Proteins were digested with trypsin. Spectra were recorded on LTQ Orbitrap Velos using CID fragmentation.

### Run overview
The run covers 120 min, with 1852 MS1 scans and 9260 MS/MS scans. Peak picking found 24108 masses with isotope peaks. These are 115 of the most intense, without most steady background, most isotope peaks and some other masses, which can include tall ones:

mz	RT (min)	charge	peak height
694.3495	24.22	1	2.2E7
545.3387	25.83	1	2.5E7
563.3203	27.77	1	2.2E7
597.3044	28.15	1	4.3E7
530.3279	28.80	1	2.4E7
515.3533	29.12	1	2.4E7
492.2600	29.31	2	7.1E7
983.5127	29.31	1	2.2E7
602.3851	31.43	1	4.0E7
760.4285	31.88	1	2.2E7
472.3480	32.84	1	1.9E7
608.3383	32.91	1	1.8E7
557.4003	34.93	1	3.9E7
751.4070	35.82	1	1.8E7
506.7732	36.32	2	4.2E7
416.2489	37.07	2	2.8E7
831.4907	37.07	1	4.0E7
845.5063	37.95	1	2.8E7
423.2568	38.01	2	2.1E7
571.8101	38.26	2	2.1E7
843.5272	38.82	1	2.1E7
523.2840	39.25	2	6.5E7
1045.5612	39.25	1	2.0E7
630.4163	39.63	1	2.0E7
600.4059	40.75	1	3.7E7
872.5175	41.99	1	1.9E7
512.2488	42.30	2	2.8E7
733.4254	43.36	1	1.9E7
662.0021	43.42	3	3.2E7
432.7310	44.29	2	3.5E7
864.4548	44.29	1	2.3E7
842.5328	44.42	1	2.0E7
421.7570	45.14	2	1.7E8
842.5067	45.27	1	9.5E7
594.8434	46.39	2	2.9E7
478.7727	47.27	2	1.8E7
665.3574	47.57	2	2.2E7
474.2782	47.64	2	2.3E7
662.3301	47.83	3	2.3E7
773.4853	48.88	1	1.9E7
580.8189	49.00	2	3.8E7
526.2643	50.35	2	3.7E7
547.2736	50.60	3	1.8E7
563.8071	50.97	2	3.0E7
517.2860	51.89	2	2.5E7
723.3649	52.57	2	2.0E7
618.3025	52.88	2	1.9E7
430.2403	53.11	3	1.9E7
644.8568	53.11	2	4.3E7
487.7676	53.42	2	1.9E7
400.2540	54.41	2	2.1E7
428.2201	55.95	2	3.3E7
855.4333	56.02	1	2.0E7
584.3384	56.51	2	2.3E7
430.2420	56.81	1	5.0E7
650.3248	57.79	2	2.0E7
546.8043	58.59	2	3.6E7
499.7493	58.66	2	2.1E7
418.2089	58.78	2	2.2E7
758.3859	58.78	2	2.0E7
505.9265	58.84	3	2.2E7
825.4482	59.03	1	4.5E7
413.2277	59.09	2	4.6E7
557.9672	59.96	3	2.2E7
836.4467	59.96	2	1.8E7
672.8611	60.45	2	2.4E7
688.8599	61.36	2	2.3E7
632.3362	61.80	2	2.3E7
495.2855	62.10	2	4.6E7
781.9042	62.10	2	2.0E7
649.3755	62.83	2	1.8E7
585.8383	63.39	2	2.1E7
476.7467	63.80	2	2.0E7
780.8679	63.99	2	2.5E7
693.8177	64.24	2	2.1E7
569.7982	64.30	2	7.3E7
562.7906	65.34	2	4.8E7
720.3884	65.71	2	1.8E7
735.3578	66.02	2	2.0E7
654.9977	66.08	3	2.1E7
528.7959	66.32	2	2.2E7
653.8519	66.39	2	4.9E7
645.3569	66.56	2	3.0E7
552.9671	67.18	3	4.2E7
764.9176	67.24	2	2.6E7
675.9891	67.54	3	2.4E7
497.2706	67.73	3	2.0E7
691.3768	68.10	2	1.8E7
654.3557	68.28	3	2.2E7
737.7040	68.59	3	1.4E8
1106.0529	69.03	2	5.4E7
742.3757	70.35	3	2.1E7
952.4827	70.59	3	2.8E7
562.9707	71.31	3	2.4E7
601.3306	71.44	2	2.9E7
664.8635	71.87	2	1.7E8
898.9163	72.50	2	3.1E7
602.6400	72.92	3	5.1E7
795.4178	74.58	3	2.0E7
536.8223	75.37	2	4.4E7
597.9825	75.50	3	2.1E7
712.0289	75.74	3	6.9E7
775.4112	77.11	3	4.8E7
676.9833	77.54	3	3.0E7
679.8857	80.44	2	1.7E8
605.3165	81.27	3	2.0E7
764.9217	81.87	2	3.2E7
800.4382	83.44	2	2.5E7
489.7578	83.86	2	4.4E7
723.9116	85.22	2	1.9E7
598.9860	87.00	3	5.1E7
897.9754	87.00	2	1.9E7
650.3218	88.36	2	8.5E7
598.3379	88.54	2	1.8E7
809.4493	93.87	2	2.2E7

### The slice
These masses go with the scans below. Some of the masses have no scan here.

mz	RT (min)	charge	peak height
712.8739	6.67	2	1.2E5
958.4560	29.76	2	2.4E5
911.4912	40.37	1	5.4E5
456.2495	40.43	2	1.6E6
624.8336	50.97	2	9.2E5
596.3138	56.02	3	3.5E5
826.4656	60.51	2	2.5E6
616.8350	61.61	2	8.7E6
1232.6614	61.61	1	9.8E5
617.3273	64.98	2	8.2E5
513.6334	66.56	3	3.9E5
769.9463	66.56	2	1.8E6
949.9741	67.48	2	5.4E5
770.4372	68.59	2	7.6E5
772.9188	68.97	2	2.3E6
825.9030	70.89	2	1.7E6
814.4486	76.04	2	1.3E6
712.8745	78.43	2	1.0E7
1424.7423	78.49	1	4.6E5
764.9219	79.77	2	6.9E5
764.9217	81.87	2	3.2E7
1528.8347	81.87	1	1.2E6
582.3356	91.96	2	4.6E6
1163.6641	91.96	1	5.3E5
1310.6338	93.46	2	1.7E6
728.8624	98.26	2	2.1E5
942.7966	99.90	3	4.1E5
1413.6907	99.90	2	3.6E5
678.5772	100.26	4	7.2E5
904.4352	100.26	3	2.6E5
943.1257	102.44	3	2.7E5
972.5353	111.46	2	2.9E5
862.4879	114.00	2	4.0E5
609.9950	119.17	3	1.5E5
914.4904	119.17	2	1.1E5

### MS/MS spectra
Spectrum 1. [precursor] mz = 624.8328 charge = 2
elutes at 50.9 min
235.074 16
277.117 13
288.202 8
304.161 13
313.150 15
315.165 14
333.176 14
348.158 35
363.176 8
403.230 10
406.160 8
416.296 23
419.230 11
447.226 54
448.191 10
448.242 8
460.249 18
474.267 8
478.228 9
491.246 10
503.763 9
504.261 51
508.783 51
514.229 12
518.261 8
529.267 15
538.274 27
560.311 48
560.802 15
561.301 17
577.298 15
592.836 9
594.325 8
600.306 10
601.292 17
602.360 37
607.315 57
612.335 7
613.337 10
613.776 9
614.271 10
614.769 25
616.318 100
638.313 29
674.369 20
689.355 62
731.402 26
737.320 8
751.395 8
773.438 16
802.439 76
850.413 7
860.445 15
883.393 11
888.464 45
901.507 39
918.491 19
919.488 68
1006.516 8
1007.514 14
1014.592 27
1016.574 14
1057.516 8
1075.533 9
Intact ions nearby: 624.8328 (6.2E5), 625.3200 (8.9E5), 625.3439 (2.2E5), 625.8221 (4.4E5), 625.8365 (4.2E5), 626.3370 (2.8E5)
Assignments: 304.16 y2; 403.23 y3; 689.36 y6; 802.44 y7; 901.51 y8; 1014.59 y9; 235.07 b2; 348.16 b3; 447.23 b4; 560.31 b5; 600.31 y5-H2O; 601.29 y5-NH3; 613.34 b6-H2O; 1057.52 b10-NH3; 419.23 a4; 592.84 prec-CH4SO++; 616.32 prec-NH3++; 315.17 int. NTV
Candidates:
- SM[Oxidation]IVLANTVER	near certain, 99%

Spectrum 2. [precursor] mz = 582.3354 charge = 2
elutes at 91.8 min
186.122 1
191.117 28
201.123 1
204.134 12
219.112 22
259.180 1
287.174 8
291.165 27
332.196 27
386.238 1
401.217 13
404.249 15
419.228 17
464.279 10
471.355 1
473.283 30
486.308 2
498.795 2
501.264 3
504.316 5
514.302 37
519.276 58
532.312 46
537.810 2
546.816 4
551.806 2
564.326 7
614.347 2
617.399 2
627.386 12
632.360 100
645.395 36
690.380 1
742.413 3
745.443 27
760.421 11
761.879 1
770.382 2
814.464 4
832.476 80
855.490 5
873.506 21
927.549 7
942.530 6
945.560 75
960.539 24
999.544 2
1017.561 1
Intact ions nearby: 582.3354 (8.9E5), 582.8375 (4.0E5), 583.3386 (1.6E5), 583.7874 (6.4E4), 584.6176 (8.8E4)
Assignments: 204.13 y2; 291.17 y3; 404.25 y4; 519.28 y5; 632.36 y6; 745.44 y7; 832.48 y8; 945.56 y9; 473.28 y9++; 546.82 y10++; 219.11 b2; 332.20 b3; 419.23 b4; 532.31 b5; 645.40 b6; 760.42 b7; 873.51 b8; 960.54 b9; 1017.56 b10; 186.12 y2-H2O; 386.24 y4-H2O; 501.26 y5-H2O; 614.35 y6-H2O; 814.46 y8-H2O; 927.55 y9-H2O; 464.28 y9-H2O++; 537.81 y10-H2O++; 401.22 b4-H2O; 514.30 b5-H2O; 627.39 b6-H2O; 742.41 b7-H2O; 855.49 b8-H2O; 942.53 b9-H2O; 999.54 b10-H2O; 191.12 a2; 504.32 a5; 617.40 a6; 201.12 int. LS
Candidates:
- AFLSLLDLSGK	near certain, 99%

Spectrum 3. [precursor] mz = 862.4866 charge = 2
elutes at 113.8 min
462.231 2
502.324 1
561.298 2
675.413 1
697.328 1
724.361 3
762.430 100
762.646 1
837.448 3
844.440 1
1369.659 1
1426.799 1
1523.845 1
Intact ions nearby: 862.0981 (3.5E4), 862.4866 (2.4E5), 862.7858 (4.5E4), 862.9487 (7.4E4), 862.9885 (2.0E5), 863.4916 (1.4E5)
Assignments: 502.32 y4; 1426.80 y12; 1523.85 y13; 762.43 y13++
Candidates:
- SLPPEEITELLELLK	toss-up, 60%
- anything else	toss-up, 40%

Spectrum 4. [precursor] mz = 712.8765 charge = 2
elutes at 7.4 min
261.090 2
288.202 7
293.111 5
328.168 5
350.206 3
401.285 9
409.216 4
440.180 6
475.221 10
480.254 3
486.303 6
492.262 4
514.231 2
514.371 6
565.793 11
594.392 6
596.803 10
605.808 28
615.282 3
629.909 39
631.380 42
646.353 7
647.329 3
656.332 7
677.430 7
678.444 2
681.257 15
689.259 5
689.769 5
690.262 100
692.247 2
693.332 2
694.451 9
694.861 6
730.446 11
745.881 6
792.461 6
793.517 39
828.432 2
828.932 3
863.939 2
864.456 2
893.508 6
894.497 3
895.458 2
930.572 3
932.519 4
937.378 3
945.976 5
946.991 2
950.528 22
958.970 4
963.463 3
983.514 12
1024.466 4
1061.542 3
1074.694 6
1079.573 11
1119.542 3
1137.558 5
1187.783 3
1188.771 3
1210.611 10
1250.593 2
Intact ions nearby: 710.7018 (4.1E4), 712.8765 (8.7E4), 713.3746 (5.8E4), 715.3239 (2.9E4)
Assignments: 288.20 y2; 401.29 y3; 514.37 y4; 677.43 y5; 792.46 y6; 893.51 y7; 950.53 y8; 1079.57 y9; 1210.61 y10; 605.81 y10++; 656.33 y11++; 475.22 b4; 1024.47 b9; 1137.56 b10; 932.52 y8-H2O; 596.80 y10-H2O++; 647.33 y11-H2O++; 328.17 b3-H2O; 514.23 b5-H2O; 615.28 b6-H2O; 1119.54 b10-H2O
Candidates:
- ITMEGTDYLILR	near certain, 99%

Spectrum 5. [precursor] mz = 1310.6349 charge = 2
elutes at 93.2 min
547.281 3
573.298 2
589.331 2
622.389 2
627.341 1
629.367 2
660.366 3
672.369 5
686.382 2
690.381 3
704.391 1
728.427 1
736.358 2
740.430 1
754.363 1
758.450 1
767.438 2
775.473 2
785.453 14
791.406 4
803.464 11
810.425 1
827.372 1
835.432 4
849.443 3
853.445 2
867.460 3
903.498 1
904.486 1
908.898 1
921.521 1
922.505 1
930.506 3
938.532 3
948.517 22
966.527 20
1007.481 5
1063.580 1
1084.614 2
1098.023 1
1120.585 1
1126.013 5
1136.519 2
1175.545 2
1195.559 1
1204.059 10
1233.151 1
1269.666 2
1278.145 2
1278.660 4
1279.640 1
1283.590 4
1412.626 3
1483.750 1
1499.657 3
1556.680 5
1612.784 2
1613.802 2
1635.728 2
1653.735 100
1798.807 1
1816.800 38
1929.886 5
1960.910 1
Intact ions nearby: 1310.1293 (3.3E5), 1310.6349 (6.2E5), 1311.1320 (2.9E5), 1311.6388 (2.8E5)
Assignments: none made
Candidates: no reliable match

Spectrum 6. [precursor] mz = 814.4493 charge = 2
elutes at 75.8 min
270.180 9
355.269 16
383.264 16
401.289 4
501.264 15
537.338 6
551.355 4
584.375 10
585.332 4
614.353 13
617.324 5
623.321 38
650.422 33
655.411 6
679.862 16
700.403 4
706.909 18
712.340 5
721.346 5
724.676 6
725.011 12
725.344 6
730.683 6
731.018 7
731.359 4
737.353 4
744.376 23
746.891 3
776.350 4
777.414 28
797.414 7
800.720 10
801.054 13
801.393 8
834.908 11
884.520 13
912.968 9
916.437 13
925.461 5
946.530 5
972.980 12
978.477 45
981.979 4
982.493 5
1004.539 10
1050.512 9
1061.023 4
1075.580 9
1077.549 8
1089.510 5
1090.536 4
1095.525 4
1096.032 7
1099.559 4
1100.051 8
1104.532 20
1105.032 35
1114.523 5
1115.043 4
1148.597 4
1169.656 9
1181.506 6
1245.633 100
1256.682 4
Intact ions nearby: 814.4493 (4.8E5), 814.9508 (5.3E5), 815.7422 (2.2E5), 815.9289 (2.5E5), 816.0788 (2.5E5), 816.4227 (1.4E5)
Assignments: 744.38 y6; 978.48 y8; 1077.55 y9; 1245.63 y11; 623.32 y11++; 679.86 y12++; 270.18 b3; 383.26 b4; 551.36 b6; 650.42 b7; 884.52 b9; 355.27 a4
Candidates:
- LGVLPAVYAPEEIEK	very likely, 90%

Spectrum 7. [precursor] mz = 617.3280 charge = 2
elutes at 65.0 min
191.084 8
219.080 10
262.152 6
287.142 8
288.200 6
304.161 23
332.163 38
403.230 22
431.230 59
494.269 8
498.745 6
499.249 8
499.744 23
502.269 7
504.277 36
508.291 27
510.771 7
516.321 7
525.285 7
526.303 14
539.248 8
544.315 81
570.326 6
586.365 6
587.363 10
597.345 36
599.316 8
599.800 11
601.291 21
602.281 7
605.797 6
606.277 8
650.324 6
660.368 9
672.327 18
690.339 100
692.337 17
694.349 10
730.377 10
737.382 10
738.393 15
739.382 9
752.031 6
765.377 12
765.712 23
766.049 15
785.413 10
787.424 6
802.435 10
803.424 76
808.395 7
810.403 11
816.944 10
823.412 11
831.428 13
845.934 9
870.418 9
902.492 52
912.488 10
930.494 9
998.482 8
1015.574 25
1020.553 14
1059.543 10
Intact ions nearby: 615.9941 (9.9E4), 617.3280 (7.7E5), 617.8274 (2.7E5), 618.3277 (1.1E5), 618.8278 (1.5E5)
Assignments: 304.16 y2; 403.23 y3; 504.28 y4; 690.34 y6; 803.42 y7; 902.49 y8; 1015.57 y9; 508.29 y9++; 219.08 b2; 332.16 b3; 431.23 b4; 544.32 b5; 730.38 b7; 831.43 b8; 930.49 b9; 1059.54 b10; 601.29 y5-H2O; 602.28 y5-NH3; 672.33 y6-H2O; 785.41 y7-H2O; 526.30 b5-H2O; 597.35 b6-H2O; 912.49 b9-H2O; 191.08 a2; 516.32 a5
Candidates:
- SMIVLAN[Deamidated]TVER	near certain, 98%

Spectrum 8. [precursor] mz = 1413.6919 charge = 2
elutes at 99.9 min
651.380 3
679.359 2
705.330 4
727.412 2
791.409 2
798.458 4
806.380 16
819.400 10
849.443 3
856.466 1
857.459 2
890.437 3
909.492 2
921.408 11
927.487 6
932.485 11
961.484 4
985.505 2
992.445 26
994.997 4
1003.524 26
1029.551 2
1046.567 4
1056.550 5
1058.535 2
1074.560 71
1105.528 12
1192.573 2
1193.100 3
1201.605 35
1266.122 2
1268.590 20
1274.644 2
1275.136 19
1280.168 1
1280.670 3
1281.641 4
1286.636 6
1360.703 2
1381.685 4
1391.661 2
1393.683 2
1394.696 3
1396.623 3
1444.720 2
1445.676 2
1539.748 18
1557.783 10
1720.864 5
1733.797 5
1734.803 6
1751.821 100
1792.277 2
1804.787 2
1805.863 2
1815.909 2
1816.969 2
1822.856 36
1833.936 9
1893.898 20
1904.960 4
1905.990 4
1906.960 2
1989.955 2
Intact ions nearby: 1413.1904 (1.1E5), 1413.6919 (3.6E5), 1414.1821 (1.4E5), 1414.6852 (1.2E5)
Assignments: 705.33 y6; 806.38 y7; 921.41 y8; 992.45 y9; 1105.53 y10; 1268.59 y11; 1381.69 y12; 1539.75 y14; 1751.82 y16; 1822.86 y17; 1893.90 y18; 1201.61 y23++; 1275.14 y24++; 819.40 b7; 932.49 b8; 1003.52 b9; 1074.56 b10; 1286.64 b12; 1444.72 b14; 1557.78 b15; 1720.86 b16; 1833.94 b17; 1904.96 b18; 1733.80 y16-H2O; 1734.80 y16-NH3; 1989.96 y19-NH3; 995.00 y19-H2O++; 1193.10 y23-NH3++; 1266.12 y24-H2O++; 985.51 b9-H2O; 1056.55 b10-H2O; 1815.91 b17-H2O; 791.41 a7; 1046.57 a10
Candidates:
- FEFPQGILAAPDGTIYIADTGNDMIR at M+1	near certain, 99%

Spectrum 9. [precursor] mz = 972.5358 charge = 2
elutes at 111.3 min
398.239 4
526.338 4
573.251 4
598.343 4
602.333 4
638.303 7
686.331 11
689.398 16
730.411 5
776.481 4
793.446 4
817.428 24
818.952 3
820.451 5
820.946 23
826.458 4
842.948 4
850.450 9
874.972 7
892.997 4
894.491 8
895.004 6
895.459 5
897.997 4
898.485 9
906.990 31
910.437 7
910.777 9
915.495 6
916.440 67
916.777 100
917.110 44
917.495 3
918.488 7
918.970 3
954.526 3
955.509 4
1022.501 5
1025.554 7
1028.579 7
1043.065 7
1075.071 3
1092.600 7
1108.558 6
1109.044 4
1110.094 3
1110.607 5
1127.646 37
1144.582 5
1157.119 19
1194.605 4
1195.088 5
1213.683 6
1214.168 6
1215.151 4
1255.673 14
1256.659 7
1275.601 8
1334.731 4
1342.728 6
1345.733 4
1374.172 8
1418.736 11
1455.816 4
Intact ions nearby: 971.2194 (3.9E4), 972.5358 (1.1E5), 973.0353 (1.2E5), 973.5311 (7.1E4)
Assignments: 602.33 y5; 817.43 y7; 1255.67 y11; 1418.74 y12; 894.49 y15++; 398.24 b4; 526.34 b5; 689.40 b6; 915.50 b8; 1028.58 b9; 1127.65 b10; 1342.73 b12; 1455.82 b13; 850.45 b15++; 906.99 b16++; 1110.61 b10-NH3; 898.00 b16-H2O++
Candidates:
- GVQLKYPELVSQLEDLI	near certain, 99%

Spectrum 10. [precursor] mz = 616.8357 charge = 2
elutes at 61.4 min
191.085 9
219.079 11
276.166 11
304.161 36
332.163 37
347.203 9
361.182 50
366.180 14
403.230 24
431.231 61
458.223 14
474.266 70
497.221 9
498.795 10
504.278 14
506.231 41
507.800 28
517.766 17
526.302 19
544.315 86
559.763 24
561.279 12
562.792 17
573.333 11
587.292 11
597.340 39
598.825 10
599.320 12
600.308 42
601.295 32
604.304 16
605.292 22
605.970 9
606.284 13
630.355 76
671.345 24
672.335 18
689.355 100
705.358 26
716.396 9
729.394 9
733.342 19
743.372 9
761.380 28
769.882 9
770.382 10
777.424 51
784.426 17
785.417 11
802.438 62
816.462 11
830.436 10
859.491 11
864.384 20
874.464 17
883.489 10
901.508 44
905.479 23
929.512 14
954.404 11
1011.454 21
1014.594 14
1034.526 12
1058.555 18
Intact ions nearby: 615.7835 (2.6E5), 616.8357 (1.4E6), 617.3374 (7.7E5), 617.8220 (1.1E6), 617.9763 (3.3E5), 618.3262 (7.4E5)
Against scan 7, this peptide measures about 0.98 Da lighter. Shared peaks include scan 7's b2, b3, b4, b5, y2, y3 and y4. Moved by the same mass: scan 7's b7 to 729.39, b8 to 830.44, b9 to 929.51, b10 to 1058.56, y6 to 689.36.
Assignments: 304.16 y2; 403.23 y3; 504.28 y4; 689.36 y6; 802.44 y7; 901.51 y8; 1014.59 y9; 507.80 y9++; 219.08 b2; 332.16 b3; 431.23 b4; 544.32 b5; 729.39 b7; 830.44 b8; 929.51 b9; 1058.56 b10; 600.31 y5-H2O; 601.30 y5-NH3; 671.35 y6-H2O; 672.34 y6-NH3; 784.43 y7-H2O; 785.42 y7-NH3; 883.49 y8-H2O; 498.80 y9-H2O++; 526.30 b5-H2O; 597.34 b6-H2O; 191.09 a2
Candidates:
- SMIVLANTVER	near certain, 99%

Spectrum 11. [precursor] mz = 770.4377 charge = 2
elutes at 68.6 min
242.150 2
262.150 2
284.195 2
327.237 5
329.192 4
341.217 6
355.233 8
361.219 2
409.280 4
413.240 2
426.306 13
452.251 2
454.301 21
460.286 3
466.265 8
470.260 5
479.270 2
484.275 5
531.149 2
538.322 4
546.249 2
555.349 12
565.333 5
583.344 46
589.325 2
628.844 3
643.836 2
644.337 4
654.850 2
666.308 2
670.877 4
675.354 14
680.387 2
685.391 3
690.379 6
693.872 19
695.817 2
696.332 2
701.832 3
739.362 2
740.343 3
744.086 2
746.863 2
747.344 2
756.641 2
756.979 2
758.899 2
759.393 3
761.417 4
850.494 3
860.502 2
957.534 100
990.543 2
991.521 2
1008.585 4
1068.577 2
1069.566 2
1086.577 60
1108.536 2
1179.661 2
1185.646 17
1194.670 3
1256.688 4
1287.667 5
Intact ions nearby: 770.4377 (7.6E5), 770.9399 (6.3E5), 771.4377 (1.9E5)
Assignments: 262.15 y2; 361.22 y3; 460.29 y4; 589.33 y5; 690.38 y6; 761.42 y7; 957.53 y9; 479.27 y9++; 1086.58 y10; 1185.65 y11; 1256.69 y12; 628.84 y12++; 685.39 y13++; 284.20 b3; 355.23 b4; 454.30 b5; 583.34 b6; 850.49 b9; 1179.66 b12; 565.33 b6-H2O; 327.24 a4; 426.31 a5; 555.35 a6; 242.15 int. GLA; 341.22 int. GLAV; 413.24 int. LAVE
Candidates:
- LGLAVEPVATQ[Deamidated]VVSR	near certain, 99%

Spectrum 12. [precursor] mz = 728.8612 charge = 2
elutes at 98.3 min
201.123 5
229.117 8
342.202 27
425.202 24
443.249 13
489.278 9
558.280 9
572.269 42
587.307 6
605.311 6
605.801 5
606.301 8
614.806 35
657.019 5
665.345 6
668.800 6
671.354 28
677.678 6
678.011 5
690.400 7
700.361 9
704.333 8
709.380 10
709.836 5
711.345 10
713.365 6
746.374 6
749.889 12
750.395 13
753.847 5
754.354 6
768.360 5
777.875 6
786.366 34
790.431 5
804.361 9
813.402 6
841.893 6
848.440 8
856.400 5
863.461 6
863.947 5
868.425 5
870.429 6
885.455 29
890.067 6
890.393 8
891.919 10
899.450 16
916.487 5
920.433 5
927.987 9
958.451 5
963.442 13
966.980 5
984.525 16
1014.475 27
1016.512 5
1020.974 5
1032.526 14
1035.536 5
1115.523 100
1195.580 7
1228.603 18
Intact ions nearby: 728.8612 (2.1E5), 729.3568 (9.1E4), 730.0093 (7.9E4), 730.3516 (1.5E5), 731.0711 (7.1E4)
Assignments: 425.20 y3; 572.27 y4; 786.37 y6; 899.45 y7; 1014.48 y8; 1115.52 y9; 1228.60 y10; 614.81 y10++; 229.12 b2; 342.20 b3; 443.25 b4; 558.28 b5; 671.35 b6; 885.46 b8; 1032.53 b9; 1195.58 b10; 768.36 y6-H2O; 605.80 y10-H2O++; 606.30 y10-NH3++; 201.12 a2
Candidates:
- DLITDIDVFYDK	near certain, 99%

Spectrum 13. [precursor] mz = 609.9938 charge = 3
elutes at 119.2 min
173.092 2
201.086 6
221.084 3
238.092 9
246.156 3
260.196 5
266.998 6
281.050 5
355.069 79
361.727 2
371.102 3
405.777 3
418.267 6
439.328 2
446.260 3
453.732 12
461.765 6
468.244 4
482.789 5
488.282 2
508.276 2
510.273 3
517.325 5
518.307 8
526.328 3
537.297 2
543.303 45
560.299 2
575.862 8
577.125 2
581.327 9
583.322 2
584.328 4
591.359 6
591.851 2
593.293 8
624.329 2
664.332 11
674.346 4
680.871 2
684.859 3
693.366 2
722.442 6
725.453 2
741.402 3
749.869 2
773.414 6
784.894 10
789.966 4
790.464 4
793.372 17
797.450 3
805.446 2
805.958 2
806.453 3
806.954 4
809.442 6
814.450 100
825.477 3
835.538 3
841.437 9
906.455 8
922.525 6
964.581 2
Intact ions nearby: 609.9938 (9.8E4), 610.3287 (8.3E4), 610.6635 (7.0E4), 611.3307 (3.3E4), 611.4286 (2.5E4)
Assignments: 260.20 y2; 446.26 y4; 593.29 y5; 664.33 y6; 793.37 y7; 906.46 y8; 453.73 y8++; 510.27 y9++; 624.33 y11++; 680.87 y12++; 814.45 y15++; 543.30 y15+++; 201.09 b2; 468.24 b5; 581.33 b6; 809.44 b8; 922.53 b9; 805.45 y15-H2O++; 173.09 a2
Candidates:
- AEPAVIDIILEAM[Oxidation]DALK	near certain, 99%

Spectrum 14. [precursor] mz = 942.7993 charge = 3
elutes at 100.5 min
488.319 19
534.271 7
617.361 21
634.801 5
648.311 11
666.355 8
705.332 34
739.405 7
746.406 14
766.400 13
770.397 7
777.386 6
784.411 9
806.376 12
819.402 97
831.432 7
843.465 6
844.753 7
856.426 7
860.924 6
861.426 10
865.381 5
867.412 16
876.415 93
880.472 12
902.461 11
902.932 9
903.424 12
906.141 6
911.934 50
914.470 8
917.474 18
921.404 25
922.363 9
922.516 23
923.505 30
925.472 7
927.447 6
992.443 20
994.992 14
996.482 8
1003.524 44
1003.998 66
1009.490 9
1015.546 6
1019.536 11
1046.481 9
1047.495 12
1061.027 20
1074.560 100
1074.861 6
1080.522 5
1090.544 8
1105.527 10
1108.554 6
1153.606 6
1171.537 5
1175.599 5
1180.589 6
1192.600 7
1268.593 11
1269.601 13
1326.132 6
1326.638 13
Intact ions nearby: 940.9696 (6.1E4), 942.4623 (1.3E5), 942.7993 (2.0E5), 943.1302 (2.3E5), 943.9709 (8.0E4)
Assignments: 534.27 y4; 648.31 y5; 705.33 y6; 806.38 y7; 921.40 y8; 992.44 y9; 1105.53 y10; 1268.59 y11; 634.80 y11++; 876.42 y16++; 911.93 y17++; 1004.00 y19++; 819.40 b7; 1003.52 b9; 1074.56 b10; 867.41 y16-H2O++; 902.93 y17-H2O++; 903.42 y17-NH3++; 994.99 y19-H2O++; 1080.52 y21-NH3++; 1192.60 y23-H2O++; 914.47 b8-H2O; 1153.61 b11-H2O; 1269.60 b12-NH3; 1326.64 b13-NH3
Candidates:
- FEFPQGILAAPDGTIYIADTGNDMIR at M+1	very likely, 90%

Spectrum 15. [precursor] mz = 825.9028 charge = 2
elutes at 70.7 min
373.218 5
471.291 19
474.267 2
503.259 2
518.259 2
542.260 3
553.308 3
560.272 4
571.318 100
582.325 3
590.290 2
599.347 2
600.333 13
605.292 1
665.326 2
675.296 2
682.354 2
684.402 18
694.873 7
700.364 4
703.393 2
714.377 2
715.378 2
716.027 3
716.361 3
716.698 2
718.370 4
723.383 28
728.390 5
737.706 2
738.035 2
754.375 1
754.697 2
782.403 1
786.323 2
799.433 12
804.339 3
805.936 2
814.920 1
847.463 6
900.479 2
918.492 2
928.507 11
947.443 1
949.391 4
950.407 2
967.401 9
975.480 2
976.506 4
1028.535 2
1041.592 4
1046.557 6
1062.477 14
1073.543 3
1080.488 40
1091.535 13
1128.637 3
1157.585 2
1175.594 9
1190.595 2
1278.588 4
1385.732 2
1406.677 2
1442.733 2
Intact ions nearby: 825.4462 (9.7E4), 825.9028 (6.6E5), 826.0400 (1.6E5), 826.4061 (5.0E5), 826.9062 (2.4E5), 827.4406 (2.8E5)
Assignments: 373.22 y3; 474.27 y4; 571.32 y5; 684.40 y6; 847.46 y7; 976.51 y8; 1091.54 y9; 1190.60 y10; 1406.68 y12; 560.27 b5; 675.30 b6; 804.34 b7; 967.40 b8; 1080.49 b9; 1278.59 b11; 553.31 y5-H2O; 542.26 b5-H2O; 786.32 b7-H2O; 949.39 b8-H2O; 1062.48 b9-H2O
Candidates:
- LMDTVDEYIPTPTR	near certain, 99%

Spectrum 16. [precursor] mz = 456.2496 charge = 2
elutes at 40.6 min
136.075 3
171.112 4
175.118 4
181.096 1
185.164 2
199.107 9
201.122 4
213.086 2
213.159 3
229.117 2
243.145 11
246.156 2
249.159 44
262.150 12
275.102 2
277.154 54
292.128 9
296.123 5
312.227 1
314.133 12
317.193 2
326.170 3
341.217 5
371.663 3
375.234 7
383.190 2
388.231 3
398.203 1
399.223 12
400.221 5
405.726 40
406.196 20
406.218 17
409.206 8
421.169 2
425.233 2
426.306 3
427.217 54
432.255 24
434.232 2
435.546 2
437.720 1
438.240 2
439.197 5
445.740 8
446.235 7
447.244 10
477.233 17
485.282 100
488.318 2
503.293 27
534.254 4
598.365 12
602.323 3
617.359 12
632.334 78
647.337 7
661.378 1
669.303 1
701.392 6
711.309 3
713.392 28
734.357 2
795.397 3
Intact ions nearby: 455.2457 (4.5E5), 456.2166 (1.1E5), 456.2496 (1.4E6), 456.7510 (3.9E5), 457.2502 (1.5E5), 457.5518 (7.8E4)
Assignments: 175.12 y1; 246.16 y2; 317.19 y3; 388.23 y4; 485.28 y5; 243.15 y5++; 598.37 y6; 713.39 y7; 405.73 y8++; 199.11 b2; 314.13 b3; 427.22 b4; 181.10 b2-H2O; 296.12 b3-H2O; 409.21 b4-H2O; 171.11 a2; 399.22 a4; 447.24 prec-H2O++; 201.12 int. DL-CO; 213.09 int. PD; 229.12 int. DL; 326.17 int. PDL
Candidates:
- TPDLPAAAR	near certain, 99%

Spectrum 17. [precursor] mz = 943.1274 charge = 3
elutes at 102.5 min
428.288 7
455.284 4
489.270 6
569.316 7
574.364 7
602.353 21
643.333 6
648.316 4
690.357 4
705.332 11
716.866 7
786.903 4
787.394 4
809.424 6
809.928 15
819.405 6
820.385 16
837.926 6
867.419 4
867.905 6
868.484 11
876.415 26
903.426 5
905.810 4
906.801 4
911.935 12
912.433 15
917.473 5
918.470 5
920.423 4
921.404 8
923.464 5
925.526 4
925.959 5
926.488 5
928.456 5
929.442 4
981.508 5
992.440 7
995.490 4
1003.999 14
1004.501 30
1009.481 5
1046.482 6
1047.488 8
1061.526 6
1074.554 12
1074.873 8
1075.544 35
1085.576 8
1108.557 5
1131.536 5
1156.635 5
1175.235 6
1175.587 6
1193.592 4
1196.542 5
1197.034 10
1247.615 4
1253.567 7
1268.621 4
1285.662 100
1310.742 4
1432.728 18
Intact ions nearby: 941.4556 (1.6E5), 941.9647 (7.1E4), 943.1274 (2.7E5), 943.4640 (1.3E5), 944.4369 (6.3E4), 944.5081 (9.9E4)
Assignments: 648.32 y5; 705.33 y6; 921.40 y8; 992.44 y9; 876.42 y16++; 911.94 y17++; 1004.00 y19++; 820.39 b7; 1004.50 b9; 1075.54 b10; 867.42 y16-H2O++; 867.91 y16-NH3++; 903.43 y17-NH3++; 995.49 y19-NH3++; 1193.59 y23-NH3++; 912.43 y17++ M+1
Candidates:
- FEFPQ[Deamidated]GILAAPDGTIYIADTGNDMIR at M+1	likely, 80%
- anything else	long shot, 20%

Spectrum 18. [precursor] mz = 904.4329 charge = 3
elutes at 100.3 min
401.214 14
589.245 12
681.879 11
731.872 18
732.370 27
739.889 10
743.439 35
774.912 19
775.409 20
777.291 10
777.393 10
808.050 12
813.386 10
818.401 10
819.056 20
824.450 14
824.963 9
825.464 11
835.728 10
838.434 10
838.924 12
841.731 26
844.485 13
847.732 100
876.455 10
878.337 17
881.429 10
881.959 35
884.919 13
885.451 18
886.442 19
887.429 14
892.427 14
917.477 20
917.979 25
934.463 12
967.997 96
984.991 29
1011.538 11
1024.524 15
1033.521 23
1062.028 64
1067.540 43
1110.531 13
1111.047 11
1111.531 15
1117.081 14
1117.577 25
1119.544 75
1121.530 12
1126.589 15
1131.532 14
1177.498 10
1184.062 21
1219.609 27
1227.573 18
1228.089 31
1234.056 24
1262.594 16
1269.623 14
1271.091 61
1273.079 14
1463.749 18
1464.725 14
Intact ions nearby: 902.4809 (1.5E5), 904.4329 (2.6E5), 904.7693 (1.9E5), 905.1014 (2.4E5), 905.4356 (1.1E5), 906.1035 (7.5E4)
Assignments: 825.46 y7; 681.88 y12++; 774.91 y14++; 824.45 y15++; 881.96 y16++; 917.48 y17++; 968.00 y18++; 1033.52 y19++; 1062.03 y20++; 1119.54 y21++; 1184.06 y22++; 1227.57 y23++; 1271.09 y24++; 847.73 y24+++; 589.25 b6; 1024.52 y19-H2O++; 1110.53 y21-H2O++; 1111.05 y21-NH3++; 1262.59 y24-NH3++; 775.41 y14++ M+1; 917.98 y17++ M+1
Candidates:
- AVSSQ[Deamidated]DGMTADVADLSHSLLAELSHR	near certain, 98%

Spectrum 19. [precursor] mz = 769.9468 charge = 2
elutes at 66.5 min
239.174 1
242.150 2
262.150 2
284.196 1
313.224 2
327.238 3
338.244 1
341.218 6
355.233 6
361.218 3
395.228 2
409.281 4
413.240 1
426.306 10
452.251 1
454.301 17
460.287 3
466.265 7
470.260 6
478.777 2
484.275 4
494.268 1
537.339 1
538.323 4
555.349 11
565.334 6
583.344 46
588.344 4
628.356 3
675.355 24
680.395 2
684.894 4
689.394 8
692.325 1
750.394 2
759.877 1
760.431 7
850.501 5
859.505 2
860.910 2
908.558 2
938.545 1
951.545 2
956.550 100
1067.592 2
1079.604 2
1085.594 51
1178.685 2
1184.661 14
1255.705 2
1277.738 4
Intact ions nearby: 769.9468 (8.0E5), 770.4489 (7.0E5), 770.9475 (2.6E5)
Relative to scan 11, this peptide measures about 0.98 Da lighter. Recurring here: scan 11's b3, b4, b5, b6, b9, y2, y3 and y4. Moved by the same mass: that scan's b12 to 1178.69, y5 to 588.34, y6 to 689.39, y7 to 760.43, y9 to 956.55.
Assignments: 262.15 y2; 361.22 y3; 460.29 y4; 588.34 y5; 689.39 y6; 760.43 y7; 859.51 y8; 956.55 y9; 478.78 y9++; 1085.59 y10; 1184.66 y11; 1255.71 y12; 628.36 y12++; 684.89 y13++; 284.20 b3; 355.23 b4; 454.30 b5; 583.34 b6; 680.40 b7; 850.50 b9; 951.55 b10; 1079.60 b11; 1178.69 b12; 1277.74 b13; 938.55 y9-H2O; 470.26 y9-NH3++; 1067.59 y10-H2O; 565.33 b6-H2O; 327.24 a4; 426.31 a5; 555.35 a6; 242.15 int. GLA; 341.22 int. GLAV; 413.24 int. LAVE
Candidates:
- LGLAVEPVATQVVSR	near certain, 99%

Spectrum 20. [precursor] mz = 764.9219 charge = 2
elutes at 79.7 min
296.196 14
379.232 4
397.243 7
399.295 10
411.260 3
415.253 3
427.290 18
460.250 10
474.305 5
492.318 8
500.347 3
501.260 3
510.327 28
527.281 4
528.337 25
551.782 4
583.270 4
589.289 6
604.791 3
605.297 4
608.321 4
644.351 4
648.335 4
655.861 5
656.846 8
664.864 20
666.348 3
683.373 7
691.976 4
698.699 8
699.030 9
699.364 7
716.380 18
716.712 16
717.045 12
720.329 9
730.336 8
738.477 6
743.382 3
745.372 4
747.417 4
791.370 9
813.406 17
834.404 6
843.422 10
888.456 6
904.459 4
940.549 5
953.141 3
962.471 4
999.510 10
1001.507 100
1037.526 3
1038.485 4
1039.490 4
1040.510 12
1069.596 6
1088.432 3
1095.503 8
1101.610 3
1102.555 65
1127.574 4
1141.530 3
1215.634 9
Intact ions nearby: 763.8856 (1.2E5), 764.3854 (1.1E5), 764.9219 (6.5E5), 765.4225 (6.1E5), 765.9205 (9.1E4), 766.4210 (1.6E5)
Assignments: 460.25 y4; 589.29 y5; 720.33 y6; 791.37 y7; 904.46 y8; 1001.51 y9; 501.26 y9++; 1102.56 y10; 551.78 y10++; 1215.63 y11; 608.32 y11++; 664.86 y12++; 427.29 b4; 528.34 b5; 738.48 b7; 940.55 b9; 1069.60 b10; 655.86 y12-H2O++; 296.20 b3-H2O; 510.33 b5-H2O; 399.30 a4; 500.35 a5
Candidates:
- VTLITPIAMEDGLR	near certain, 99%

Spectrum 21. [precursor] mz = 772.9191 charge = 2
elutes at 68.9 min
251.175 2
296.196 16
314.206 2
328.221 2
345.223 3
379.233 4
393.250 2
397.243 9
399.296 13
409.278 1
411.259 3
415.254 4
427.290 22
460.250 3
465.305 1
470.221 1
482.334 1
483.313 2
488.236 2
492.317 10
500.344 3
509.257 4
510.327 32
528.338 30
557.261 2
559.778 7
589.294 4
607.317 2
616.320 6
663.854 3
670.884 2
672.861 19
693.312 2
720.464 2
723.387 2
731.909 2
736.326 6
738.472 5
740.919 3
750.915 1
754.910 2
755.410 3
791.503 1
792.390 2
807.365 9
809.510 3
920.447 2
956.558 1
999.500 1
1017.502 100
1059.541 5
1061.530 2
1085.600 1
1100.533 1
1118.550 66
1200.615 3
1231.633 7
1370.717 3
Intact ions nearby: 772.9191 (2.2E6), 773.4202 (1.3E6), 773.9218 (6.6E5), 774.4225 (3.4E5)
Relative to scan 20, the neutral mass is about 15.99 Da heavier. Shared peaks include that scan's b4, b5, b7, y4 and y5. Moved by the same mass, divided by the ion's charge: that scan's y6 to 736.33, y7 to 807.37, y8 to 920.45, y9 to 1017.50, y9++ to 509.26.
Assignments: 345.22 y3; 460.25 y4; 589.29 y5; 736.33 y6; 807.37 y7; 920.45 y8; 1017.50 y9; 509.26 y9++; 1118.55 y10; 559.78 y10++; 1231.63 y11; 616.32 y11++; 672.86 y12++; 723.39 y13++; 314.21 b3; 427.29 b4; 528.34 b5; 738.47 b7; 809.51 b8; 1200.62 b11; 1370.72 b13; 1100.53 y10-H2O; 607.32 y11-H2O++; 663.85 y12-H2O++; 296.20 b3-H2O; 409.28 b4-H2O; 510.33 b5-H2O; 720.46 b7-H2O; 791.50 b8-H2O; 399.30 a4; 500.34 a5; 740.92 prec-CH4SO++; 328.22 int. TLI
Candidates:
- VTLITPIAM[Oxidation]EDGLR	near certain, 99%

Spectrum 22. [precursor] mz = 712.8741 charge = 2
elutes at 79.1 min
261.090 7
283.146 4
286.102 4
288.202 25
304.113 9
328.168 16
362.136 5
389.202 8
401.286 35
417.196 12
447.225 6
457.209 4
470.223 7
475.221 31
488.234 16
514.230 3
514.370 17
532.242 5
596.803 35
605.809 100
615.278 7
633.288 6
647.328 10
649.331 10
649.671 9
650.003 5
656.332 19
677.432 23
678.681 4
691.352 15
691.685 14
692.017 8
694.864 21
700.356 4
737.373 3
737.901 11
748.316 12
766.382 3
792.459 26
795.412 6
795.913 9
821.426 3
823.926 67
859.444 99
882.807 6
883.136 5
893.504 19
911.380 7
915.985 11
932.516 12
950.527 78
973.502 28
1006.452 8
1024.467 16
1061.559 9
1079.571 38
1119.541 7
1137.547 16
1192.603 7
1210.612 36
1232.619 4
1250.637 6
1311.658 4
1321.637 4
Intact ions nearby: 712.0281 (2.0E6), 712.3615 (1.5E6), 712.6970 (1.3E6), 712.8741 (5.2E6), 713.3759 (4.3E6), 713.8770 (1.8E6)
The same precursor as scan 4, but 72 min later. Shared peaks include scan 4's y5, y6, y7, y8, y9, y10, y10++ and y11++.
Assignments: 288.20 y2; 401.29 y3; 514.37 y4; 677.43 y5; 792.46 y6; 893.50 y7; 950.53 y8; 1079.57 y9; 1210.61 y10; 605.81 y10++; 1311.66 y11; 656.33 y11++; 475.22 b4; 532.24 b5; 633.29 b6; 748.32 b7; 911.38 b8; 1024.47 b9; 1137.55 b10; 1250.64 b11; 932.52 y8-H2O; 1061.56 y9-H2O; 1192.60 y10-H2O; 596.80 y10-H2O++; 647.33 y11-H2O++; 328.17 b3-H2O; 457.21 b4-H2O; 514.23 b5-H2O; 615.28 b6-H2O; 1006.45 b9-H2O; 1119.54 b10-H2O; 1232.62 b11-H2O; 447.23 a4; 261.09 int. ME; 362.14 int. TME
Candidates:
- ITMEGTDYLILR	near certain, 99%

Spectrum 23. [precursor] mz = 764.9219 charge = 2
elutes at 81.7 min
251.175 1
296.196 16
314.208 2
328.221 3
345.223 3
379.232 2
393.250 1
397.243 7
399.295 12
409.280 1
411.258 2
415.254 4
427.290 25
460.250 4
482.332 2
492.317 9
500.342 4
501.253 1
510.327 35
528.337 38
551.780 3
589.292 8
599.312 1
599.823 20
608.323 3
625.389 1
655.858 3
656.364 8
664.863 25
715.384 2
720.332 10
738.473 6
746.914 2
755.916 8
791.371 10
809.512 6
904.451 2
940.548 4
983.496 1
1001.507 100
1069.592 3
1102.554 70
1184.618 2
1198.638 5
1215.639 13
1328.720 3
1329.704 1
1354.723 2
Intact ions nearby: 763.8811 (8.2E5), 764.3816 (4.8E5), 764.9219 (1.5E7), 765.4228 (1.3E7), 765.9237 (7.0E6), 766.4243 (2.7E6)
The same precursor as scan 20, but 2 min later. Recurring here: scan 20's y8, y9, y9++, y10, y10++, y11, y11++ and y12++.
Assignments: 345.22 y3; 460.25 y4; 589.29 y5; 720.33 y6; 791.37 y7; 904.45 y8; 1001.51 y9; 501.25 y9++; 1102.55 y10; 551.78 y10++; 1215.64 y11; 608.32 y11++; 1328.72 y12; 664.86 y12++; 715.38 y13++; 314.21 b3; 427.29 b4; 528.34 b5; 625.39 b6; 738.47 b7; 809.51 b8; 940.55 b9; 1069.59 b10; 1184.62 b11; 1354.72 b13; 983.50 y9-H2O; 599.31 y11-H2O++; 655.86 y12-H2O++; 296.20 b3-H2O; 409.28 b4-H2O; 510.33 b5-H2O; 399.30 a4; 500.34 a5; 755.92 prec-H2O++; 328.22 int. TLI
Candidates:
- VTLITPIAMEDGLR	near certain, 99%

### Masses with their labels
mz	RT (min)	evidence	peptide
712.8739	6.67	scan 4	ITMEGTDYLILR
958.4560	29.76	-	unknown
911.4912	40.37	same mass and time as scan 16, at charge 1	TPDLPAAAR
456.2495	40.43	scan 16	TPDLPAAAR
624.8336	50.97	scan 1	SM[Oxidation]IVLANTVER
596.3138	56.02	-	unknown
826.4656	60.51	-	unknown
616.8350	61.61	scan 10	SMIVLANTVER
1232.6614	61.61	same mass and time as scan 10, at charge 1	SMIVLANTVER
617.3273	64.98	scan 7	SMIVLAN[Deamidated]TVER
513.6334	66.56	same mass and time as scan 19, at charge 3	LGLAVEPVATQVVSR
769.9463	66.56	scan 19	LGLAVEPVATQVVSR
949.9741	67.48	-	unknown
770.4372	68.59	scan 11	LGLAVEPVATQ[Deamidated]VVSR
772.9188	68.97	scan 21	VTLITPIAM[Oxidation]EDGLR
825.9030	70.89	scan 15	LMDTVDEYIPTPTR
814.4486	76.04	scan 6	LGVLPAVYAPEEIEK
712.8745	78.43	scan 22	ITMEGTDYLILR
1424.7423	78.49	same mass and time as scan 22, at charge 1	ITMEGTDYLILR
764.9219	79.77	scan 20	VTLITPIAMEDGLR
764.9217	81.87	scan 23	VTLITPIAMEDGLR
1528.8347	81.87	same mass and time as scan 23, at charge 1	VTLITPIAMEDGLR
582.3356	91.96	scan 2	AFLSLLDLSGK
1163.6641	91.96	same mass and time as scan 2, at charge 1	AFLSLLDLSGK
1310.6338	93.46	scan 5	unknown
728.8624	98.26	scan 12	DLITDIDVFYDK
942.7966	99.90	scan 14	FEFPQGILAAPDGTIYIADTGNDMIR at M+1
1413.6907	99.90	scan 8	FEFPQGILAAPDGTIYIADTGNDMIR at M+1
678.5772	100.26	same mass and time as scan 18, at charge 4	AVSSQ[Deamidated]DGMTADVADLSHSLLAELSHR
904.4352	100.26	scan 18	AVSSQ[Deamidated]DGMTADVADLSHSLLAELSHR
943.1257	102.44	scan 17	FEFPQ[Deamidated]GILAAPDGTIYIADTGNDMIR at M+1 (uncertain)
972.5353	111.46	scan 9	GVQLKYPELVSQLEDLI
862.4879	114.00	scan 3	SLPPEEITELLELLK (uncertain)
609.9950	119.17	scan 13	AEPAVIDIILEAM[Oxidation]DALK
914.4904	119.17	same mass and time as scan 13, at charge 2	AEPAVIDIILEAM[Oxidation]DALK